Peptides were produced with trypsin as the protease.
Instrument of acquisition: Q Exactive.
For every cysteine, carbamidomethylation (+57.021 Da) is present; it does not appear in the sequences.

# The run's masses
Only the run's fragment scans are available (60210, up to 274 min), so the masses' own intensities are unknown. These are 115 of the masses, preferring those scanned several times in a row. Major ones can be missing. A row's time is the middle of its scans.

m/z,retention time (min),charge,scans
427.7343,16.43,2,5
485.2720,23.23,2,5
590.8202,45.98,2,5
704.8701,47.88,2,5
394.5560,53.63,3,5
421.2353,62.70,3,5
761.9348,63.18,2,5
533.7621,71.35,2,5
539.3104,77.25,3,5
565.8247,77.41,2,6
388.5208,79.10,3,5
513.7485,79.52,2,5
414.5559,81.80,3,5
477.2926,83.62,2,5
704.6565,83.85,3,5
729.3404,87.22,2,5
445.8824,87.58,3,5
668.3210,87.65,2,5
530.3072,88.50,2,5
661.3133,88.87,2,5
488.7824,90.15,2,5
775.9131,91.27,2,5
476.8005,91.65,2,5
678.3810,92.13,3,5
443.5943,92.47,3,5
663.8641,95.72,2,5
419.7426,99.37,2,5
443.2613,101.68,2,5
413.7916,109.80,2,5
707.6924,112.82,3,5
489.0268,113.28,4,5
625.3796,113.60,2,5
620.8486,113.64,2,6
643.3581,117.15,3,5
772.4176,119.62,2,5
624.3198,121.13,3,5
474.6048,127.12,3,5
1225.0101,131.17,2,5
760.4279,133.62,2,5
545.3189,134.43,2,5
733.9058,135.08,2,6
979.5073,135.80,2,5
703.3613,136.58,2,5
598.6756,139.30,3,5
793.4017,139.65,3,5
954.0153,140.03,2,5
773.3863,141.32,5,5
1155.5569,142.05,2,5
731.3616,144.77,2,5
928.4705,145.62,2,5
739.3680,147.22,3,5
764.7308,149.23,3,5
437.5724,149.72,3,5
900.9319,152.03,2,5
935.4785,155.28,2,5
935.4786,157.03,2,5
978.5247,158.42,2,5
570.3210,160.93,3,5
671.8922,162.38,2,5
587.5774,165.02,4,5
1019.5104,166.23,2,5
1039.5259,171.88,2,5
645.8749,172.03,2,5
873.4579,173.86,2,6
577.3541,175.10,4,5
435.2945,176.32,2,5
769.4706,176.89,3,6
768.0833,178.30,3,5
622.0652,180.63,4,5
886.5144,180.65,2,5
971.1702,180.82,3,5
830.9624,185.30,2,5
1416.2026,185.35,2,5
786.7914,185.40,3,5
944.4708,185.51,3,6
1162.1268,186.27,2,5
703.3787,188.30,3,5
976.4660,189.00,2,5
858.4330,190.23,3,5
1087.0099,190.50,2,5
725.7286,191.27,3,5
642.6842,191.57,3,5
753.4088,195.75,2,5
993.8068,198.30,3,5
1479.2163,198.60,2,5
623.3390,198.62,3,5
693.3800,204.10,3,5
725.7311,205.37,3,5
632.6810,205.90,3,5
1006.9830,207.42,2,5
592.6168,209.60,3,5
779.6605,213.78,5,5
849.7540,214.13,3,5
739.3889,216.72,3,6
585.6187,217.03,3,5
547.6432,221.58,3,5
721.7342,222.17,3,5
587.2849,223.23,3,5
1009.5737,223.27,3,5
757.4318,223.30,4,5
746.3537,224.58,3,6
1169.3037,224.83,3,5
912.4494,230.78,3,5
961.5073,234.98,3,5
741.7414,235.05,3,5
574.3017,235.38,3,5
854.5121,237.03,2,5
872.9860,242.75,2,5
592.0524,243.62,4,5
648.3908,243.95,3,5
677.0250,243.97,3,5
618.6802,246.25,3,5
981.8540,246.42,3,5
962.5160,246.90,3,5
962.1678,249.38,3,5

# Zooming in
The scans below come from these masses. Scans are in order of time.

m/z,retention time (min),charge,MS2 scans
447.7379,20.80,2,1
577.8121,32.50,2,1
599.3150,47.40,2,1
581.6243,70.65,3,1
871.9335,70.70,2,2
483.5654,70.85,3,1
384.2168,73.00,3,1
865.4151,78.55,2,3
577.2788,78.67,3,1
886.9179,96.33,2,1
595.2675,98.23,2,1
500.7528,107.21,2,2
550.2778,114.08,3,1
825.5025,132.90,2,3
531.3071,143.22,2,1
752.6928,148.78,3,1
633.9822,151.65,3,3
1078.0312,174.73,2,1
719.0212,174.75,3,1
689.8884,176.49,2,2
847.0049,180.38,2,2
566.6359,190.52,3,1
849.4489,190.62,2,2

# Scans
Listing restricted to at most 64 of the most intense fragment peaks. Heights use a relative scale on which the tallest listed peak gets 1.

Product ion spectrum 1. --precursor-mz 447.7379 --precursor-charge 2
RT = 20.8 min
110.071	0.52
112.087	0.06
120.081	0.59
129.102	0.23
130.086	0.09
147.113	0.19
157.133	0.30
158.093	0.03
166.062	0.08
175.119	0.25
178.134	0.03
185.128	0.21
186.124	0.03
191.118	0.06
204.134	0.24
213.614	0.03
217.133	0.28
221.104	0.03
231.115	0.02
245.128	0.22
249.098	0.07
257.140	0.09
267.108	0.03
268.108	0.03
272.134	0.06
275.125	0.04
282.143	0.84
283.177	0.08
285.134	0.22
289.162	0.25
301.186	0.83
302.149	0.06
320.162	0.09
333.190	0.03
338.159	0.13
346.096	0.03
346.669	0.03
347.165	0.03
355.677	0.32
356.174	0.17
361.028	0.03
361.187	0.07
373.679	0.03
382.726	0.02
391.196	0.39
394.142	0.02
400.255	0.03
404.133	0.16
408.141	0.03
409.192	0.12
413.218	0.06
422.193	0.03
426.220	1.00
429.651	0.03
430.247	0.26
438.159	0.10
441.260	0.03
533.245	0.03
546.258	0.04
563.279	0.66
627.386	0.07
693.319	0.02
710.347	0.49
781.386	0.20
Identified fragments:
110.071	imm H
112.087	imm R-17
120.081	imm F
157.133	a2
158.093	y1-17
175.119	y1
185.128	b2
257.140	FH-28 internal
272.134	y2-17
275.125	HH internal
282.143	y4(2+)
285.134	FH internal
289.162	y2
347.165	y5-17(2+)
355.677	y5(2+)
356.174	AFH internal
391.196	y6(2+)
409.192	y3-17
422.193	FHH internal
426.220	y3
546.258	y4-17
563.279	y4
693.319	y5-17
710.347	y5
781.386	y6
Peptide: LAFHHNR
Chance of being right: 98%

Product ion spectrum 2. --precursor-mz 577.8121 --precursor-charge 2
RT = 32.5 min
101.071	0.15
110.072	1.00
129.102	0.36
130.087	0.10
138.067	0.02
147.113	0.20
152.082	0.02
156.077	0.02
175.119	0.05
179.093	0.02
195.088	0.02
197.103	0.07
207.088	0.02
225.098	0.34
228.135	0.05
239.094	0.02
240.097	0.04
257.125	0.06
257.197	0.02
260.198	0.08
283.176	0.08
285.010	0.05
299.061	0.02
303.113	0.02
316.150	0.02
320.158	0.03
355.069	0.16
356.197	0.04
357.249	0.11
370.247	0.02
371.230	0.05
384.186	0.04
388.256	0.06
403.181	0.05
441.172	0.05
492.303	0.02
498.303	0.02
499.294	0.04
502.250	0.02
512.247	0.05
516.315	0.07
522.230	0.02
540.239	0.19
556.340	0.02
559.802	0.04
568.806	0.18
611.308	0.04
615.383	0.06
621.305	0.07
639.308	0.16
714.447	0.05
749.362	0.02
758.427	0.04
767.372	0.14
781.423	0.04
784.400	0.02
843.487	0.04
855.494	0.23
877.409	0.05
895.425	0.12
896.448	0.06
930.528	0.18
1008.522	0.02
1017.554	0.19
Identified fragments:
101.071	imm Q
110.072	imm H
129.102	y1-18
130.087	y1-17
147.113	y1
197.103	a2
207.088	b2-18
225.098	b2
228.135	VQ internal
257.125	QQ internal
260.198	y2
316.150	SEV internal
320.158	b6(2+)
370.247	y3-18
371.230	y3-17
384.186	b7(2+)
388.256	y3
403.181	SSEV internal
441.172	b4
498.303	y4-18
499.294	y4-17
512.247	a5
516.315	y4
522.230	b5-18
540.239	b5
568.806	precursor-18(2+)
615.383	y5
621.305	b6-18
639.308	b6
714.447	y6
749.362	b7-18
767.372	b7
843.487	y7
877.409	b8-18
895.425	b8
930.528	y8
1008.522	b9
1017.554	y9
Peptide: HSSEVVQQIK
Chance of being right: 99%

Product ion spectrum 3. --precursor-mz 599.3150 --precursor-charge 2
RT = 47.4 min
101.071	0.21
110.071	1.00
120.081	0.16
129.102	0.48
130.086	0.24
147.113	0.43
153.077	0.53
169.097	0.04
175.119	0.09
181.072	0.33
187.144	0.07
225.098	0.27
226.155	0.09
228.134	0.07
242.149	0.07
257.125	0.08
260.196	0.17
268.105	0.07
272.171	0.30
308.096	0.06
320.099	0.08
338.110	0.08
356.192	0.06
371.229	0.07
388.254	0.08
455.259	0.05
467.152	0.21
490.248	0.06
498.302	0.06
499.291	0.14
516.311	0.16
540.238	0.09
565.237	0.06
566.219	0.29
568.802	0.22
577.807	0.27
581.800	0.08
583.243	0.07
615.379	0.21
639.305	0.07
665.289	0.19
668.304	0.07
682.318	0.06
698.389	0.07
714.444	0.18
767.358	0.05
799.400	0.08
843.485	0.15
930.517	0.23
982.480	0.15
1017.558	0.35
Against scan 2, the neutral mass is about 43.01 Da heavier. Shared peaks include scan 2's y2, y3, y4, y5, y6, y7, y8 and y9. Shifted by that mass: that scan's b2 to 268.105, b5 to 583.243, b6 to 682.318.
Identified fragments:
101.071	imm Q
110.071	imm H
129.102	y1-18
130.086	y1-17
147.113	y1
153.077	a1
181.072	b1
228.134	VQ internal
242.149	QI internal
257.125	QQ internal
260.196	y2
268.105	b2
356.192	VQQ internal
371.229	y3-17
388.254	y3
455.259	VVQQ internal
498.302	y4-18
499.291	y4-17
516.311	y4
565.237	b5-18
583.243	b5
615.379	y5
682.318	b6
714.444	y6
843.485	y7
930.517	y8
1017.558	y9
Peptide: (carb)-HSSEVVQQIK
Chance of being right: 90%

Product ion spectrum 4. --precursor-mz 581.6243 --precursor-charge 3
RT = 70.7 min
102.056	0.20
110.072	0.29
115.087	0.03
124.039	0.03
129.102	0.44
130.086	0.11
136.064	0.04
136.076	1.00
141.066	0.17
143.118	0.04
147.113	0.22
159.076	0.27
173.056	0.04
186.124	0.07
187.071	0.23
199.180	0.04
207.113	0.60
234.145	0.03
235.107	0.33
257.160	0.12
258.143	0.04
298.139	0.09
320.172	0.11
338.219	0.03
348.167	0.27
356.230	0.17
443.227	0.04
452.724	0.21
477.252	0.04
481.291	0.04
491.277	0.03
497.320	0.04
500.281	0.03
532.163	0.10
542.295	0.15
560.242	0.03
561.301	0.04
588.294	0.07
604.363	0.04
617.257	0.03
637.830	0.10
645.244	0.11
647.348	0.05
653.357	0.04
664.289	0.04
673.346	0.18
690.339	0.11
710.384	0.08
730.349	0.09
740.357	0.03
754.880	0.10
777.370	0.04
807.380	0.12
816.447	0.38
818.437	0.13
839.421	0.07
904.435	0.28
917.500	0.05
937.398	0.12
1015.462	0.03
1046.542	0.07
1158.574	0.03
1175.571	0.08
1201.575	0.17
Identified fragments:
102.056	imm E
129.102	y1-18
130.086	y1-17
136.076	imm Y
147.113	y1
207.113	a2
235.107	b2
257.160	y2-18
258.143	y2-17
443.227	KENA internal
561.301	y5
588.294	y10(2+)
637.830	y11(2+)
673.346	y12(2+)
690.339	y6
754.880	y13(2+)
818.437	y7
917.500	y8
1046.542	y9
1158.574	y10-17
1175.571	y10
Peptide: AYYAVEEVKENATQK
Chance of being right: 99%

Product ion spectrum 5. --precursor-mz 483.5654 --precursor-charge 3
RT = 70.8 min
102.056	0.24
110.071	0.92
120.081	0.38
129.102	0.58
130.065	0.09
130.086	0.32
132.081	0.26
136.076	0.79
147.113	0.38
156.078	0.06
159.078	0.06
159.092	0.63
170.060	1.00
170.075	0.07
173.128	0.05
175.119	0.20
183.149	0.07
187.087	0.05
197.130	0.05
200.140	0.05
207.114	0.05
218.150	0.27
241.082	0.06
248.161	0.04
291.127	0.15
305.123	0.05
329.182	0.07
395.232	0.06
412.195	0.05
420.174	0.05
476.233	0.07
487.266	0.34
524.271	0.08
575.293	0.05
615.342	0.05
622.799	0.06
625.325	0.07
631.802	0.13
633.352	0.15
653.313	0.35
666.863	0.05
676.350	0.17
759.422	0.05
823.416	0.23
Identified fragments:
102.056	imm E
110.071	imm H
120.081	imm F
129.102	y1-18
130.086	y1-17
147.113	y1
159.092	imm W
200.140	y2-18
218.150	y2
329.182	y3-18
476.233	y4
622.799	y12-18(2+)
631.802	y12(2+)
676.350	y6
823.416	y7
Peptide: WGGSTHFTVEEAK
Chance of being right: 99%

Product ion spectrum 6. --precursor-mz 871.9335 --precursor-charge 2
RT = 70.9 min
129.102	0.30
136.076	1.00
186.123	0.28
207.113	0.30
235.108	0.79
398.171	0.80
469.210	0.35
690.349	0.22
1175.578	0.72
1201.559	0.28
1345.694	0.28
The same neutral mass as scan 4, at another charge and at about the same time. Shared peaks include that scan's b2, y6 and y10.
Identified fragments:
129.102	y1-18
136.076	imm Y
207.113	a2
235.108	b2
398.171	b3
469.210	b4
690.349	y6
1175.578	y10
1345.694	y12
Peptide: AYYAVEEVKENATQK
Chance of being right: 90%

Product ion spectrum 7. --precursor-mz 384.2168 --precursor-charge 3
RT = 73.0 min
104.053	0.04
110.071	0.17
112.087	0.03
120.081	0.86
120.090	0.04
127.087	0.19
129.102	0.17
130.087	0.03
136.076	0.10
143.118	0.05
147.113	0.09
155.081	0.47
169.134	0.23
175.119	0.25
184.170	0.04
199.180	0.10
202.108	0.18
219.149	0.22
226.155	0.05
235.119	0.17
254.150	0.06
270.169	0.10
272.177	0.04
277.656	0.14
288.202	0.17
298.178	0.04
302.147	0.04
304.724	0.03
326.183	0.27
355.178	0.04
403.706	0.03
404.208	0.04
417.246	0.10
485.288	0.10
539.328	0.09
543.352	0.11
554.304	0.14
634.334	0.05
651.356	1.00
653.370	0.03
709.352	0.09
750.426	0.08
Identified fragments:
110.071	imm H
112.087	imm R-17
120.081	imm F
127.087	GP-28 internal
155.081	GP internal
175.119	y1
219.149	a2
235.119	PH internal
254.150	GPV internal
277.656	y4(2+)
288.202	y2
302.147	FGP internal
326.183	y5(2+)
417.246	y3
554.304	y4
634.334	y5-17
651.356	y5
750.426	y6
Peptide: VFGPVPHELR
Chance of being right: 99%

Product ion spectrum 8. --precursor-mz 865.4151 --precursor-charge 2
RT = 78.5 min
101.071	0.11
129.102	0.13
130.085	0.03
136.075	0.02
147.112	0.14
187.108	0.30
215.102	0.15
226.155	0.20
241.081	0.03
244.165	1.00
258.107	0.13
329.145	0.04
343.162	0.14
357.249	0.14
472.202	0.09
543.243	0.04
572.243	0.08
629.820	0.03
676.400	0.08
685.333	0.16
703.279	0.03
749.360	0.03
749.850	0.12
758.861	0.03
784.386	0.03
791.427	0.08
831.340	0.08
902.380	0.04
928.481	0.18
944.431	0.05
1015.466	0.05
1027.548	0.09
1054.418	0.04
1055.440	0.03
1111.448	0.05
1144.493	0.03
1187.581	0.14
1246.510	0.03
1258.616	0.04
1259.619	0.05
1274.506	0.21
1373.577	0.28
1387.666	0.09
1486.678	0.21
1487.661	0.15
Identified fragments:
101.071	imm Q
129.102	y1-18
130.085	y1-17
136.075	imm Y
147.112	y1
187.108	a2
215.102	b2
226.155	y2-18
244.165	y2
258.107	QE internal
329.145	QEA internal
343.162	b3
357.249	y3
472.202	b4
543.243	b5
629.820	y11(2+)
676.400	y6
685.333	y12-18(2+)
703.279	b6
749.360	y13-18(2+)
749.850	y13-17(2+)
791.427	y7
928.481	y8
1027.548	y9
1054.418	b9
1111.448	b10
1187.581	y10
1246.510	a11
1258.616	y11
1259.619	y11 iso1
1274.506	b11
1373.577	b12
1387.666	y12
1486.678	b13
Peptide: DVQEACVHDGYVLPK
Chance of being right: 99%

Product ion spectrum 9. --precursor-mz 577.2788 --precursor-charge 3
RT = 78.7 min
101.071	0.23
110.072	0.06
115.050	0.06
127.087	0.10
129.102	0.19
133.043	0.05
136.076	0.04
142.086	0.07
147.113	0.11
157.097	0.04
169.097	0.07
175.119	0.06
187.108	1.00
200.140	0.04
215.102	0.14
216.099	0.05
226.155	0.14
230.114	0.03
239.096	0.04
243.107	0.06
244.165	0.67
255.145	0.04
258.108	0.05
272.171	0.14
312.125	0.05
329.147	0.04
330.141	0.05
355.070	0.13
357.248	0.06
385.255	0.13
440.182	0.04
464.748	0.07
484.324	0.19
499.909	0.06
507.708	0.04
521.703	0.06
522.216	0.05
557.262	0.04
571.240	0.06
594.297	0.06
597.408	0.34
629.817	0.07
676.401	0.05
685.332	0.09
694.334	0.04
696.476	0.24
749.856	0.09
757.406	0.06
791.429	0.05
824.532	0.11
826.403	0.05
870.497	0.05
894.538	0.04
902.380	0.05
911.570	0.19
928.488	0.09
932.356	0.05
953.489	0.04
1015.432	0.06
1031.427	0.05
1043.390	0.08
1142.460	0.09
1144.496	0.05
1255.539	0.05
The same neutral mass as scan 8, in a different charge state and at about the same time. Recurring here: scan 8's b2, y1, y2, y3, y6, y7, y8 and y11(2+).
Identified fragments:
101.071	imm Q
110.072	imm H
129.102	y1-18
133.043	imm C(cam)
136.076	imm Y
147.113	y1
187.108	a2
215.102	b2
226.155	y2-18
230.114	QE-28 internal
244.165	y2
258.108	QE internal
329.147	QEA internal
357.248	y3
464.748	y8(2+)
594.297	y10(2+)
629.817	y11(2+)
676.401	y6
685.332	y12-18(2+)
694.334	y12(2+)
749.856	y13-17(2+)
791.429	y7
928.488	y8
Peptide: DVQEACVHDGYVLPK
Chance of being right: 99%

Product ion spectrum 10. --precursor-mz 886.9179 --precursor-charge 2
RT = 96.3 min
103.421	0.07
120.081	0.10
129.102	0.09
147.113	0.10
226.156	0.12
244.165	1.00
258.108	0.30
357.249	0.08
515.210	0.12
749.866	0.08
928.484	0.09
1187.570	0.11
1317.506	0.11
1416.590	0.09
Relative to scan 8, the neutral mass is about 43.01 Da heavier. The peaks in common include scan 8's y1, y2, y3, y8 and y10. Moved by the same mass: scan 8's b2 to 258.108, b4 to 515.210, b11 to 1317.506, b12 to 1416.590.
Identified fragments:
129.102	y1-18
147.113	y1
226.156	y2-18
244.165	y2
258.108	b2
357.249	y3
515.210	b4
749.866	y13-17(2+)
928.484	y8
1187.570	y10
1317.506	b11
1416.590	b12
Peptide: (carb)-DVQEACVHDGYVLPK
Chance of being right: 90%

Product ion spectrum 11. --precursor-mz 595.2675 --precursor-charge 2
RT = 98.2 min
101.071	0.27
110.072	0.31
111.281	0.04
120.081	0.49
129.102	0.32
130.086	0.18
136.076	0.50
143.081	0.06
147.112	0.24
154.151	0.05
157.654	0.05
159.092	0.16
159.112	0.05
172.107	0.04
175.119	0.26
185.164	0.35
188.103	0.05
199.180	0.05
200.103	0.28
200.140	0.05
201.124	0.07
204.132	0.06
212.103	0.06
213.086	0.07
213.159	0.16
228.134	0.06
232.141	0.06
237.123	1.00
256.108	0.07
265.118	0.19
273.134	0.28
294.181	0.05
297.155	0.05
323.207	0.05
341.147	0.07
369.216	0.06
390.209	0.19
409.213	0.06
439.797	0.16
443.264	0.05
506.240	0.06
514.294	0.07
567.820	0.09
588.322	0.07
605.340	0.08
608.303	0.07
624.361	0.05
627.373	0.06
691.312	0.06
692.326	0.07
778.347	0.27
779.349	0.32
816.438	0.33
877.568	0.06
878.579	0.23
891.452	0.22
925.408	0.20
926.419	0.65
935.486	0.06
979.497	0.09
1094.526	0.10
Identified fragments:
120.081	imm F
136.076	imm Y
159.092	imm W
175.119	y1
237.123	a2
265.118	b2
390.209	y3
691.312	y5
778.347	y6
925.408	y7
Peptide: TYFSWDNTR
Chance of being right: 80%
Runners-up: something else [20%]

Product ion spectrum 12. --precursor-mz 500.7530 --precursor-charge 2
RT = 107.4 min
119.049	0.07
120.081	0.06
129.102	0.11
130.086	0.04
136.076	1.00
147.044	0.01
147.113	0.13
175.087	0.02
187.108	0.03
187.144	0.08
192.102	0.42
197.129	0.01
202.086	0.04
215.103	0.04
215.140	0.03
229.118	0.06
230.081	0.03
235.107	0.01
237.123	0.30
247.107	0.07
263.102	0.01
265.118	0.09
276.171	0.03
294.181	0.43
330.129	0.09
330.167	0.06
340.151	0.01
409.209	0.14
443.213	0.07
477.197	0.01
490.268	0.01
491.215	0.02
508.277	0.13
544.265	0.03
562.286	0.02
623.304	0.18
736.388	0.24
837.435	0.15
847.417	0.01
Identified fragments:
120.081	imm F
129.102	y1-18
130.086	y1-17
136.076	imm Y
147.113	y1
187.108	DV-28 internal
187.144	TL-28 internal
197.129	TL-18 internal
215.103	DV internal
215.140	TL internal
229.118	LD internal
235.107	DF-28 internal
237.123	a2
247.107	b2-18
263.102	DF internal
265.118	b2
276.171	y2-18
294.181	y2
330.129	DVD internal
330.167	TLD internal
409.209	y3
443.213	LDVD internal
477.197	DVDF internal
490.268	y4-18
508.277	y4
623.304	y5
736.388	y6
837.435	y7
Peptide: YTLDVDFK
Chance of being right: 99%

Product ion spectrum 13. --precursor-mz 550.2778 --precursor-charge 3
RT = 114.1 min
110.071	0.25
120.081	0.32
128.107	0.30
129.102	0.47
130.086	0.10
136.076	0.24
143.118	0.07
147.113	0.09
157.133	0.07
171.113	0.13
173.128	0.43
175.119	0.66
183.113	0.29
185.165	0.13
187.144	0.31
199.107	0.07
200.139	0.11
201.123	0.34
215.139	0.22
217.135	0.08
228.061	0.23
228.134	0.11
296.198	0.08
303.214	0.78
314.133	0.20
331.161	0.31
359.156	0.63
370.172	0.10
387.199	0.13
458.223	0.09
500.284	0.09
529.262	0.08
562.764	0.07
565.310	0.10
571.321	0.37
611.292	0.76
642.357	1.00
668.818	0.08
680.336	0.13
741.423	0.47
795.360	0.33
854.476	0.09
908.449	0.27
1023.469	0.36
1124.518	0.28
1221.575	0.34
Identified fragments:
120.081	imm F
171.113	PT-28 internal
173.128	a2
175.119	y1
183.113	b2-18
187.144	TL-28 internal
199.107	PT internal
200.139	LN-28 internal
201.123	b2
215.139	TL internal
228.134	LN internal
296.198	b3-18
303.214	y2
314.133	PTD internal
562.764	y9(2+)
565.310	y4
611.292	y10(2+)
680.336	y5
795.360	y6
908.449	y7
1023.469	y8
1124.518	y9
1221.575	y10
Peptide: VTLNPTDLDDFDKR
Chance of being right: 99%

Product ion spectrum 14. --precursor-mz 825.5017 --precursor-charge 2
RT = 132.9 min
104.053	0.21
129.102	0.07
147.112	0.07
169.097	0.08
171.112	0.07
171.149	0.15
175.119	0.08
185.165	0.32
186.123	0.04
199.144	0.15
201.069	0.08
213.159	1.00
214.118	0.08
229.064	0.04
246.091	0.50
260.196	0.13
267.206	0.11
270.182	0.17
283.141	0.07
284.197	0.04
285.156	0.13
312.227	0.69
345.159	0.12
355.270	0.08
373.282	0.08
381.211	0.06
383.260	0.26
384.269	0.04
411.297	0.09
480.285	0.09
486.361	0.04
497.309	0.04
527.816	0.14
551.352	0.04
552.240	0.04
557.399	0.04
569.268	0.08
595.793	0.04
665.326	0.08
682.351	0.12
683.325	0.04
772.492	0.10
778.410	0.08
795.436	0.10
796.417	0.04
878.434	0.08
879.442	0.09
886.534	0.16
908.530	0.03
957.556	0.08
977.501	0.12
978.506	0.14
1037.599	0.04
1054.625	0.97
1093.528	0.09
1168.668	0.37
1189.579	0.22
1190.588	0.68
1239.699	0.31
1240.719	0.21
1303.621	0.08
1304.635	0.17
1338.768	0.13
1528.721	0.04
Identified fragments:
129.102	y1-18
147.112	y1
169.097	PA internal
171.112	VA internal
171.149	VV-28 internal
185.165	a2
199.144	VV internal
213.159	b2
260.196	y2
270.182	VVA internal
283.141	ANP internal
285.156	VAN internal
312.227	b3
355.270	y3-18
373.282	y3
411.297	b4
486.361	y4
527.816	y10(2+)
557.399	y5
569.268	PANTNA internal
772.492	y7
886.534	y8
1037.599	y10-17
1054.625	y10
1168.668	y11
1239.699	y12
1338.768	y13
Peptide: VLVVANPANTNALILK
Chance of being right: 99%

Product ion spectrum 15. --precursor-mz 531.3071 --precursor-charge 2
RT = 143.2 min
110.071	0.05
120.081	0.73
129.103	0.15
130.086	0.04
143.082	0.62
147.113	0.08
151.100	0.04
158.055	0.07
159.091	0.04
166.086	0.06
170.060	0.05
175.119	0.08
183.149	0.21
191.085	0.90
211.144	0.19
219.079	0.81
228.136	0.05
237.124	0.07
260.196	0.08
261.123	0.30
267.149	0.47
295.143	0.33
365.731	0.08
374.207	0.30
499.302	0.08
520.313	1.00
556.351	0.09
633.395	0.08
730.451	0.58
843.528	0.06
Identified fragments:
129.103	y1-18
130.086	y1-17
147.113	y1
183.149	LP-28 internal
191.085	a2
211.144	LP internal
219.079	b2
260.196	y2
261.123	PY internal
365.731	y6(2+)
374.207	LPY internal
520.313	y4
633.395	y5
730.451	y6
843.528	y7
Peptide: SMLPLPYLK
Chance of being right: 99%

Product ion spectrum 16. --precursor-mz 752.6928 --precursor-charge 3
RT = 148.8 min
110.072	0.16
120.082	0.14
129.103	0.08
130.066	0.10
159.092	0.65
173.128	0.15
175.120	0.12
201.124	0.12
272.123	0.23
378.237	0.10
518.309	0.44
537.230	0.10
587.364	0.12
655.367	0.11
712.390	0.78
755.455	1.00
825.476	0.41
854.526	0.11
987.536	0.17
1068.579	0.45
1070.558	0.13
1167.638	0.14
Identified fragments: -
Peptide: unknown

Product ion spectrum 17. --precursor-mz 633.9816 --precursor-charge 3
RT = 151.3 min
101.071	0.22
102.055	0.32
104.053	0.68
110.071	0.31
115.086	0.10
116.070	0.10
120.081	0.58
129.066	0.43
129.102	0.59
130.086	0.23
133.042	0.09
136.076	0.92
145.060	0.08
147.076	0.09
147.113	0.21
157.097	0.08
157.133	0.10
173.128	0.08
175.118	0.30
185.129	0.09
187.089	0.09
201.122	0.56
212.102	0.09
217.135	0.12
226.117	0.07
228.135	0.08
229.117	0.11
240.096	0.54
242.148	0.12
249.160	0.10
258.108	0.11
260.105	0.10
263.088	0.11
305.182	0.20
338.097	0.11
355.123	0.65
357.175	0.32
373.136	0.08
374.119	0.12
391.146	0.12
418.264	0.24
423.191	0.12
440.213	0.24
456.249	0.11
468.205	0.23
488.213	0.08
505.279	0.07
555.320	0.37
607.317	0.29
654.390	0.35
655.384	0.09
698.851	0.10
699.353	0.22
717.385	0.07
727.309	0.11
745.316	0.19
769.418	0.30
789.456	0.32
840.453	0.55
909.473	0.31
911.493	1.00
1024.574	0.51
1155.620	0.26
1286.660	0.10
Identified fragments:
101.071	imm Q
102.055	a1
104.053	imm M
110.071	imm H
116.070	y2-17(2+)
129.102	y1-18
130.086	y1-17
147.113	y1
157.133	LA-28 internal
185.129	LA internal
201.122	y4-17(2+)
229.117	DI internal
240.096	b2-18
242.148	IQ internal
258.108	b2
260.105	QM internal
263.088	MM internal
305.182	y3
355.123	b3-18
357.175	QDI internal
373.136	b3
391.146	QMM internal
418.264	y4
456.249	y9(2+)
468.205	b4-18
488.213	DIQM internal
555.320	y5
654.390	y6
698.851	y13-18(2+)
699.353	y13-17(2+)
727.309	b6-18
745.316	b6
769.418	y7
840.453	y8
911.493	y9
1024.574	y10
1155.620	y11
1286.660	y12
Peptide: EQDIQMMLAADVHLGTK
Chance of being right: 99%

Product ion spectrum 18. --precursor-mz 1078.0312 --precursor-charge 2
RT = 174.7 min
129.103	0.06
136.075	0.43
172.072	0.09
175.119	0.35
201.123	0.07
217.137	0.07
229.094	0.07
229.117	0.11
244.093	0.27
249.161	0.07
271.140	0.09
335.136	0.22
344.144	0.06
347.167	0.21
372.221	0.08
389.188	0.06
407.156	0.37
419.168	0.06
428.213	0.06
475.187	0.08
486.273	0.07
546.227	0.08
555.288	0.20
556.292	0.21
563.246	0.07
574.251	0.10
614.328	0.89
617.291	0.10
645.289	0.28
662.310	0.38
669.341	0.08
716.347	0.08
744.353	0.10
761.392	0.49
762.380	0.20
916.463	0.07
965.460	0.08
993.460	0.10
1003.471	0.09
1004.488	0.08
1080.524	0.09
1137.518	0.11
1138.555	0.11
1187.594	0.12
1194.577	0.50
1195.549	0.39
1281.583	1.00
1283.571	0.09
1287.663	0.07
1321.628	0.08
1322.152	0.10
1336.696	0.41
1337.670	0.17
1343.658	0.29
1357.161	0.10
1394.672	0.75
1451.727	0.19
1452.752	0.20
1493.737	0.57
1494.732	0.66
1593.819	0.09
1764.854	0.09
Identified fragments:
136.075	imm Y
172.072	GN internal
175.119	y1
201.123	a2
229.117	b2
271.140	GNV internal
335.136	YGN internal
347.167	y3
546.227	b5-17
563.246	b5
614.328	y6
645.289	b6-17
662.310	b6
744.353	b7-17
761.392	b7
1080.524	y10
1137.518	y11
1194.577	y12
1281.583	y13
1394.672	b14
1493.737	y15
1494.732	y15 iso1
Peptide: DLYGNVVLSGGSTMFPGIGDR
Chance of being right: 99%

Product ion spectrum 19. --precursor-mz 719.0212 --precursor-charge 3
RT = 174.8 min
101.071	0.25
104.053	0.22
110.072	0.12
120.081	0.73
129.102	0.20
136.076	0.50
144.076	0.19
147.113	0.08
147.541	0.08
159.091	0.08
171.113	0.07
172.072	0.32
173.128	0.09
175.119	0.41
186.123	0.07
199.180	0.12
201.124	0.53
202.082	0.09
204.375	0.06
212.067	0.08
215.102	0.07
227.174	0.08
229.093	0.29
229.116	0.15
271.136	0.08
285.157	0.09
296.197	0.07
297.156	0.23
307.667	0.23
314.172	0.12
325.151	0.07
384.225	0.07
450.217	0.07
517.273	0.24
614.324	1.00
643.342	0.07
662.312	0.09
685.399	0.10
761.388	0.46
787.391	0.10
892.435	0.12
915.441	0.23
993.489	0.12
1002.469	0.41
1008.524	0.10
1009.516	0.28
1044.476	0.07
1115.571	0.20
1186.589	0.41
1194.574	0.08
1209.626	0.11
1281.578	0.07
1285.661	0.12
The same neutral mass as scan 18, in a different charge state and at about the same time. The peaks in common include that scan's b2, b6, b7, y1, y6, y12 and y13.
Identified fragments:
104.053	imm M
120.081	imm F
136.076	imm Y
144.076	GN-28 internal
171.113	GI internal
172.072	GN internal
175.119	y1
201.124	a2
202.082	SGG internal
229.116	b2
307.667	y6(2+)
517.273	y5
614.324	y6
662.312	b6
761.388	b7
892.435	y8
993.489	y9
1194.574	y12
1281.578	y13
Peptide: DLYGNVVLSGGSTMFPGIGDR
Chance of being right: 99%

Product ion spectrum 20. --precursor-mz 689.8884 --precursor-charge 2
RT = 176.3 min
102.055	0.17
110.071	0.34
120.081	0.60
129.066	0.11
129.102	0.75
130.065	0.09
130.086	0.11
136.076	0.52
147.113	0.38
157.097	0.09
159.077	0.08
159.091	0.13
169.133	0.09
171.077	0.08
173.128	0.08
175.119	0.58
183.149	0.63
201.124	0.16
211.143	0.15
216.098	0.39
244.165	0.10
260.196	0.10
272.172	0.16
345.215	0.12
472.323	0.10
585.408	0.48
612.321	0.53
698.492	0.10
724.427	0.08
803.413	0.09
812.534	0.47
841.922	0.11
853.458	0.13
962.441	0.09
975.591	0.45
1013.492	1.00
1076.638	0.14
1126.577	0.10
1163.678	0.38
Identified fragments:
136.076	imm Y
175.119	y1
216.098	b2
472.323	y4
585.408	y5
698.492	y6
812.534	y7
975.591	y8
1076.638	y9
1163.678	y10
Peptide: TNSTYNILALLR
Chance of being right: 99%

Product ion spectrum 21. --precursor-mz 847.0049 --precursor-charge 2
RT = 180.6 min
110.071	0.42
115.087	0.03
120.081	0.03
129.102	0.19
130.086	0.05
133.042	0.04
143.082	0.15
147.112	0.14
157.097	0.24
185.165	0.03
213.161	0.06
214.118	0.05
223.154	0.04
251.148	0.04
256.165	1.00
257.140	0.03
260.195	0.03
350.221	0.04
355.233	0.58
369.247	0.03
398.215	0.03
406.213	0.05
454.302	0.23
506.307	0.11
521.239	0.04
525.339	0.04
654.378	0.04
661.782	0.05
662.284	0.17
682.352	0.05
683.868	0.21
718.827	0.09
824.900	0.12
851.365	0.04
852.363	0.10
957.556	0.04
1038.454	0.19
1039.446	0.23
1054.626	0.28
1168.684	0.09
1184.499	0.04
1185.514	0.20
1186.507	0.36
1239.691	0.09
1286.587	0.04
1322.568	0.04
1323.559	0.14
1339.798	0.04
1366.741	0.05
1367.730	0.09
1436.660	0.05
Compared with scan 14, this peptide measures about 43.01 Da heavier. Shared peaks include that scan's y1, y2, y10, y11 and y12. Moved by the same mass: that scan's b2 to 256.165, b3 to 355.233, b4 to 454.302.
Identified fragments:
115.087	a1
129.102	y1-18
130.086	y1-17
143.082	b1
147.112	y1
185.165	LV-28 internal
213.161	LV internal
256.165	b2
260.195	y2
355.233	b3
454.302	b4
525.339	b5
957.556	y9
1054.626	y10
1168.684	y11
1239.691	y12
Peptide: (carb)-VLVVANPANTNALILK
Chance of being right: 90%

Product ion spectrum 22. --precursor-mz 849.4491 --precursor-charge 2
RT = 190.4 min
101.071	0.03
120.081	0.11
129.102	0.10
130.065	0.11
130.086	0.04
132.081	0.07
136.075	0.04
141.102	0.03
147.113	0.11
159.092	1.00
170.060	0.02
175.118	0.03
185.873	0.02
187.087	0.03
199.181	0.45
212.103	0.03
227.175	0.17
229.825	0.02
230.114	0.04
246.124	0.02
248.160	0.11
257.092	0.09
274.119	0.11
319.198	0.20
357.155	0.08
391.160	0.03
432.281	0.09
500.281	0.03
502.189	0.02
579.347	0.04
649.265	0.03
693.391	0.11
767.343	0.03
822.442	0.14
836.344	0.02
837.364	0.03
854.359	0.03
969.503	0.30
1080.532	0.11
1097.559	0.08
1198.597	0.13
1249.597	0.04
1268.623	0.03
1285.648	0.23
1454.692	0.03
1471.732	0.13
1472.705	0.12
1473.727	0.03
Identified fragments:
101.071	imm Q
120.081	imm F
129.102	y1-18
130.086	y1-17
147.113	y1
159.092	imm W
199.181	a2
212.103	TQ-18 internal
227.175	b2
230.114	TQ internal
246.124	WS-28 internal
248.160	y2
274.119	WS internal
319.198	y3
391.160	FEN internal
432.281	y4
500.281	b4
579.347	y5
693.391	y6
822.442	y7
969.503	y8
1080.532	y9-17
1097.559	y9
1198.597	y10
1249.597	b10-17
1268.623	y11-17
1285.648	y11
1454.692	y12-17
1471.732	y12
Peptide: LIWSTQFENFLATK
Chance of being right: 99%

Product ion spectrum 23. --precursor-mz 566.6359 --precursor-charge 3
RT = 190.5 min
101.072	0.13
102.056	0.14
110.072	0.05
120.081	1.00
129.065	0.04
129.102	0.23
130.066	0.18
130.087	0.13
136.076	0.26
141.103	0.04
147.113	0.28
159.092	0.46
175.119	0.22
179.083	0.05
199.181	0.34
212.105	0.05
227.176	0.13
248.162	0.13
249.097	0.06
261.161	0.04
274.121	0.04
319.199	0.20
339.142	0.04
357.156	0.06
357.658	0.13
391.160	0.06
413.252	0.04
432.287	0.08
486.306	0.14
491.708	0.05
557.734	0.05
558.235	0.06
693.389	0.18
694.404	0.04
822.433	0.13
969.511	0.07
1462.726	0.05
Same neutral mass as scan 22, at another charge and at about the same time. Recurring here: scan 22's b2, y1, y2, y3, y4, y6, y7 and y8.
Identified fragments:
101.072	imm Q
102.056	imm E
120.081	imm F
129.102	y1-18
130.087	y1-17
147.113	y1
159.092	imm W
199.181	a2
227.176	b2
248.162	y2
261.161	FL internal
274.121	WS internal
319.199	y3
391.160	FEN internal
413.252	b3
432.287	y4
693.389	y6
822.433	y7
969.511	y8
Peptide: LIWSTQFENFLATK
Chance of being right: 99%

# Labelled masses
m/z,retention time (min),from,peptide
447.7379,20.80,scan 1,LAFHHNR
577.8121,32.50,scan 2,HSSEVVQQIK
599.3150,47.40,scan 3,(carb)-HSSEVVQQIK
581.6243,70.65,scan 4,AYYAVEEVKENATQK
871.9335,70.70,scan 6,AYYAVEEVKENATQK
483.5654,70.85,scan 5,WGGSTHFTVEEAK
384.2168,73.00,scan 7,VFGPVPHELR
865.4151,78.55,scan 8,DVQEACVHDGYVLPK
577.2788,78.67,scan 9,DVQEACVHDGYVLPK
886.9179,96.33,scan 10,(carb)-DVQEACVHDGYVLPK
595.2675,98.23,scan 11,TYFSWDNTR (uncertain)
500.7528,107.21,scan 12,YTLDVDFK
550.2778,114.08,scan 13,VTLNPTDLDDFDKR
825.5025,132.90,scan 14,VLVVANPANTNALILK
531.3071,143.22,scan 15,SMLPLPYLK
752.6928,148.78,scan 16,unassigned
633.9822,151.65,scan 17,EQDIQMMLAADVHLGTK
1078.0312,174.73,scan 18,DLYGNVVLSGGSTMFPGIGDR
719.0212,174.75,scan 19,DLYGNVVLSGGSTMFPGIGDR
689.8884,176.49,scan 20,TNSTYNILALLR
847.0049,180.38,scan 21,(carb)-VLVVANPANTNALILK
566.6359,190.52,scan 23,LIWSTQFENFLATK
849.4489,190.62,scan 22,LIWSTQFENFLATK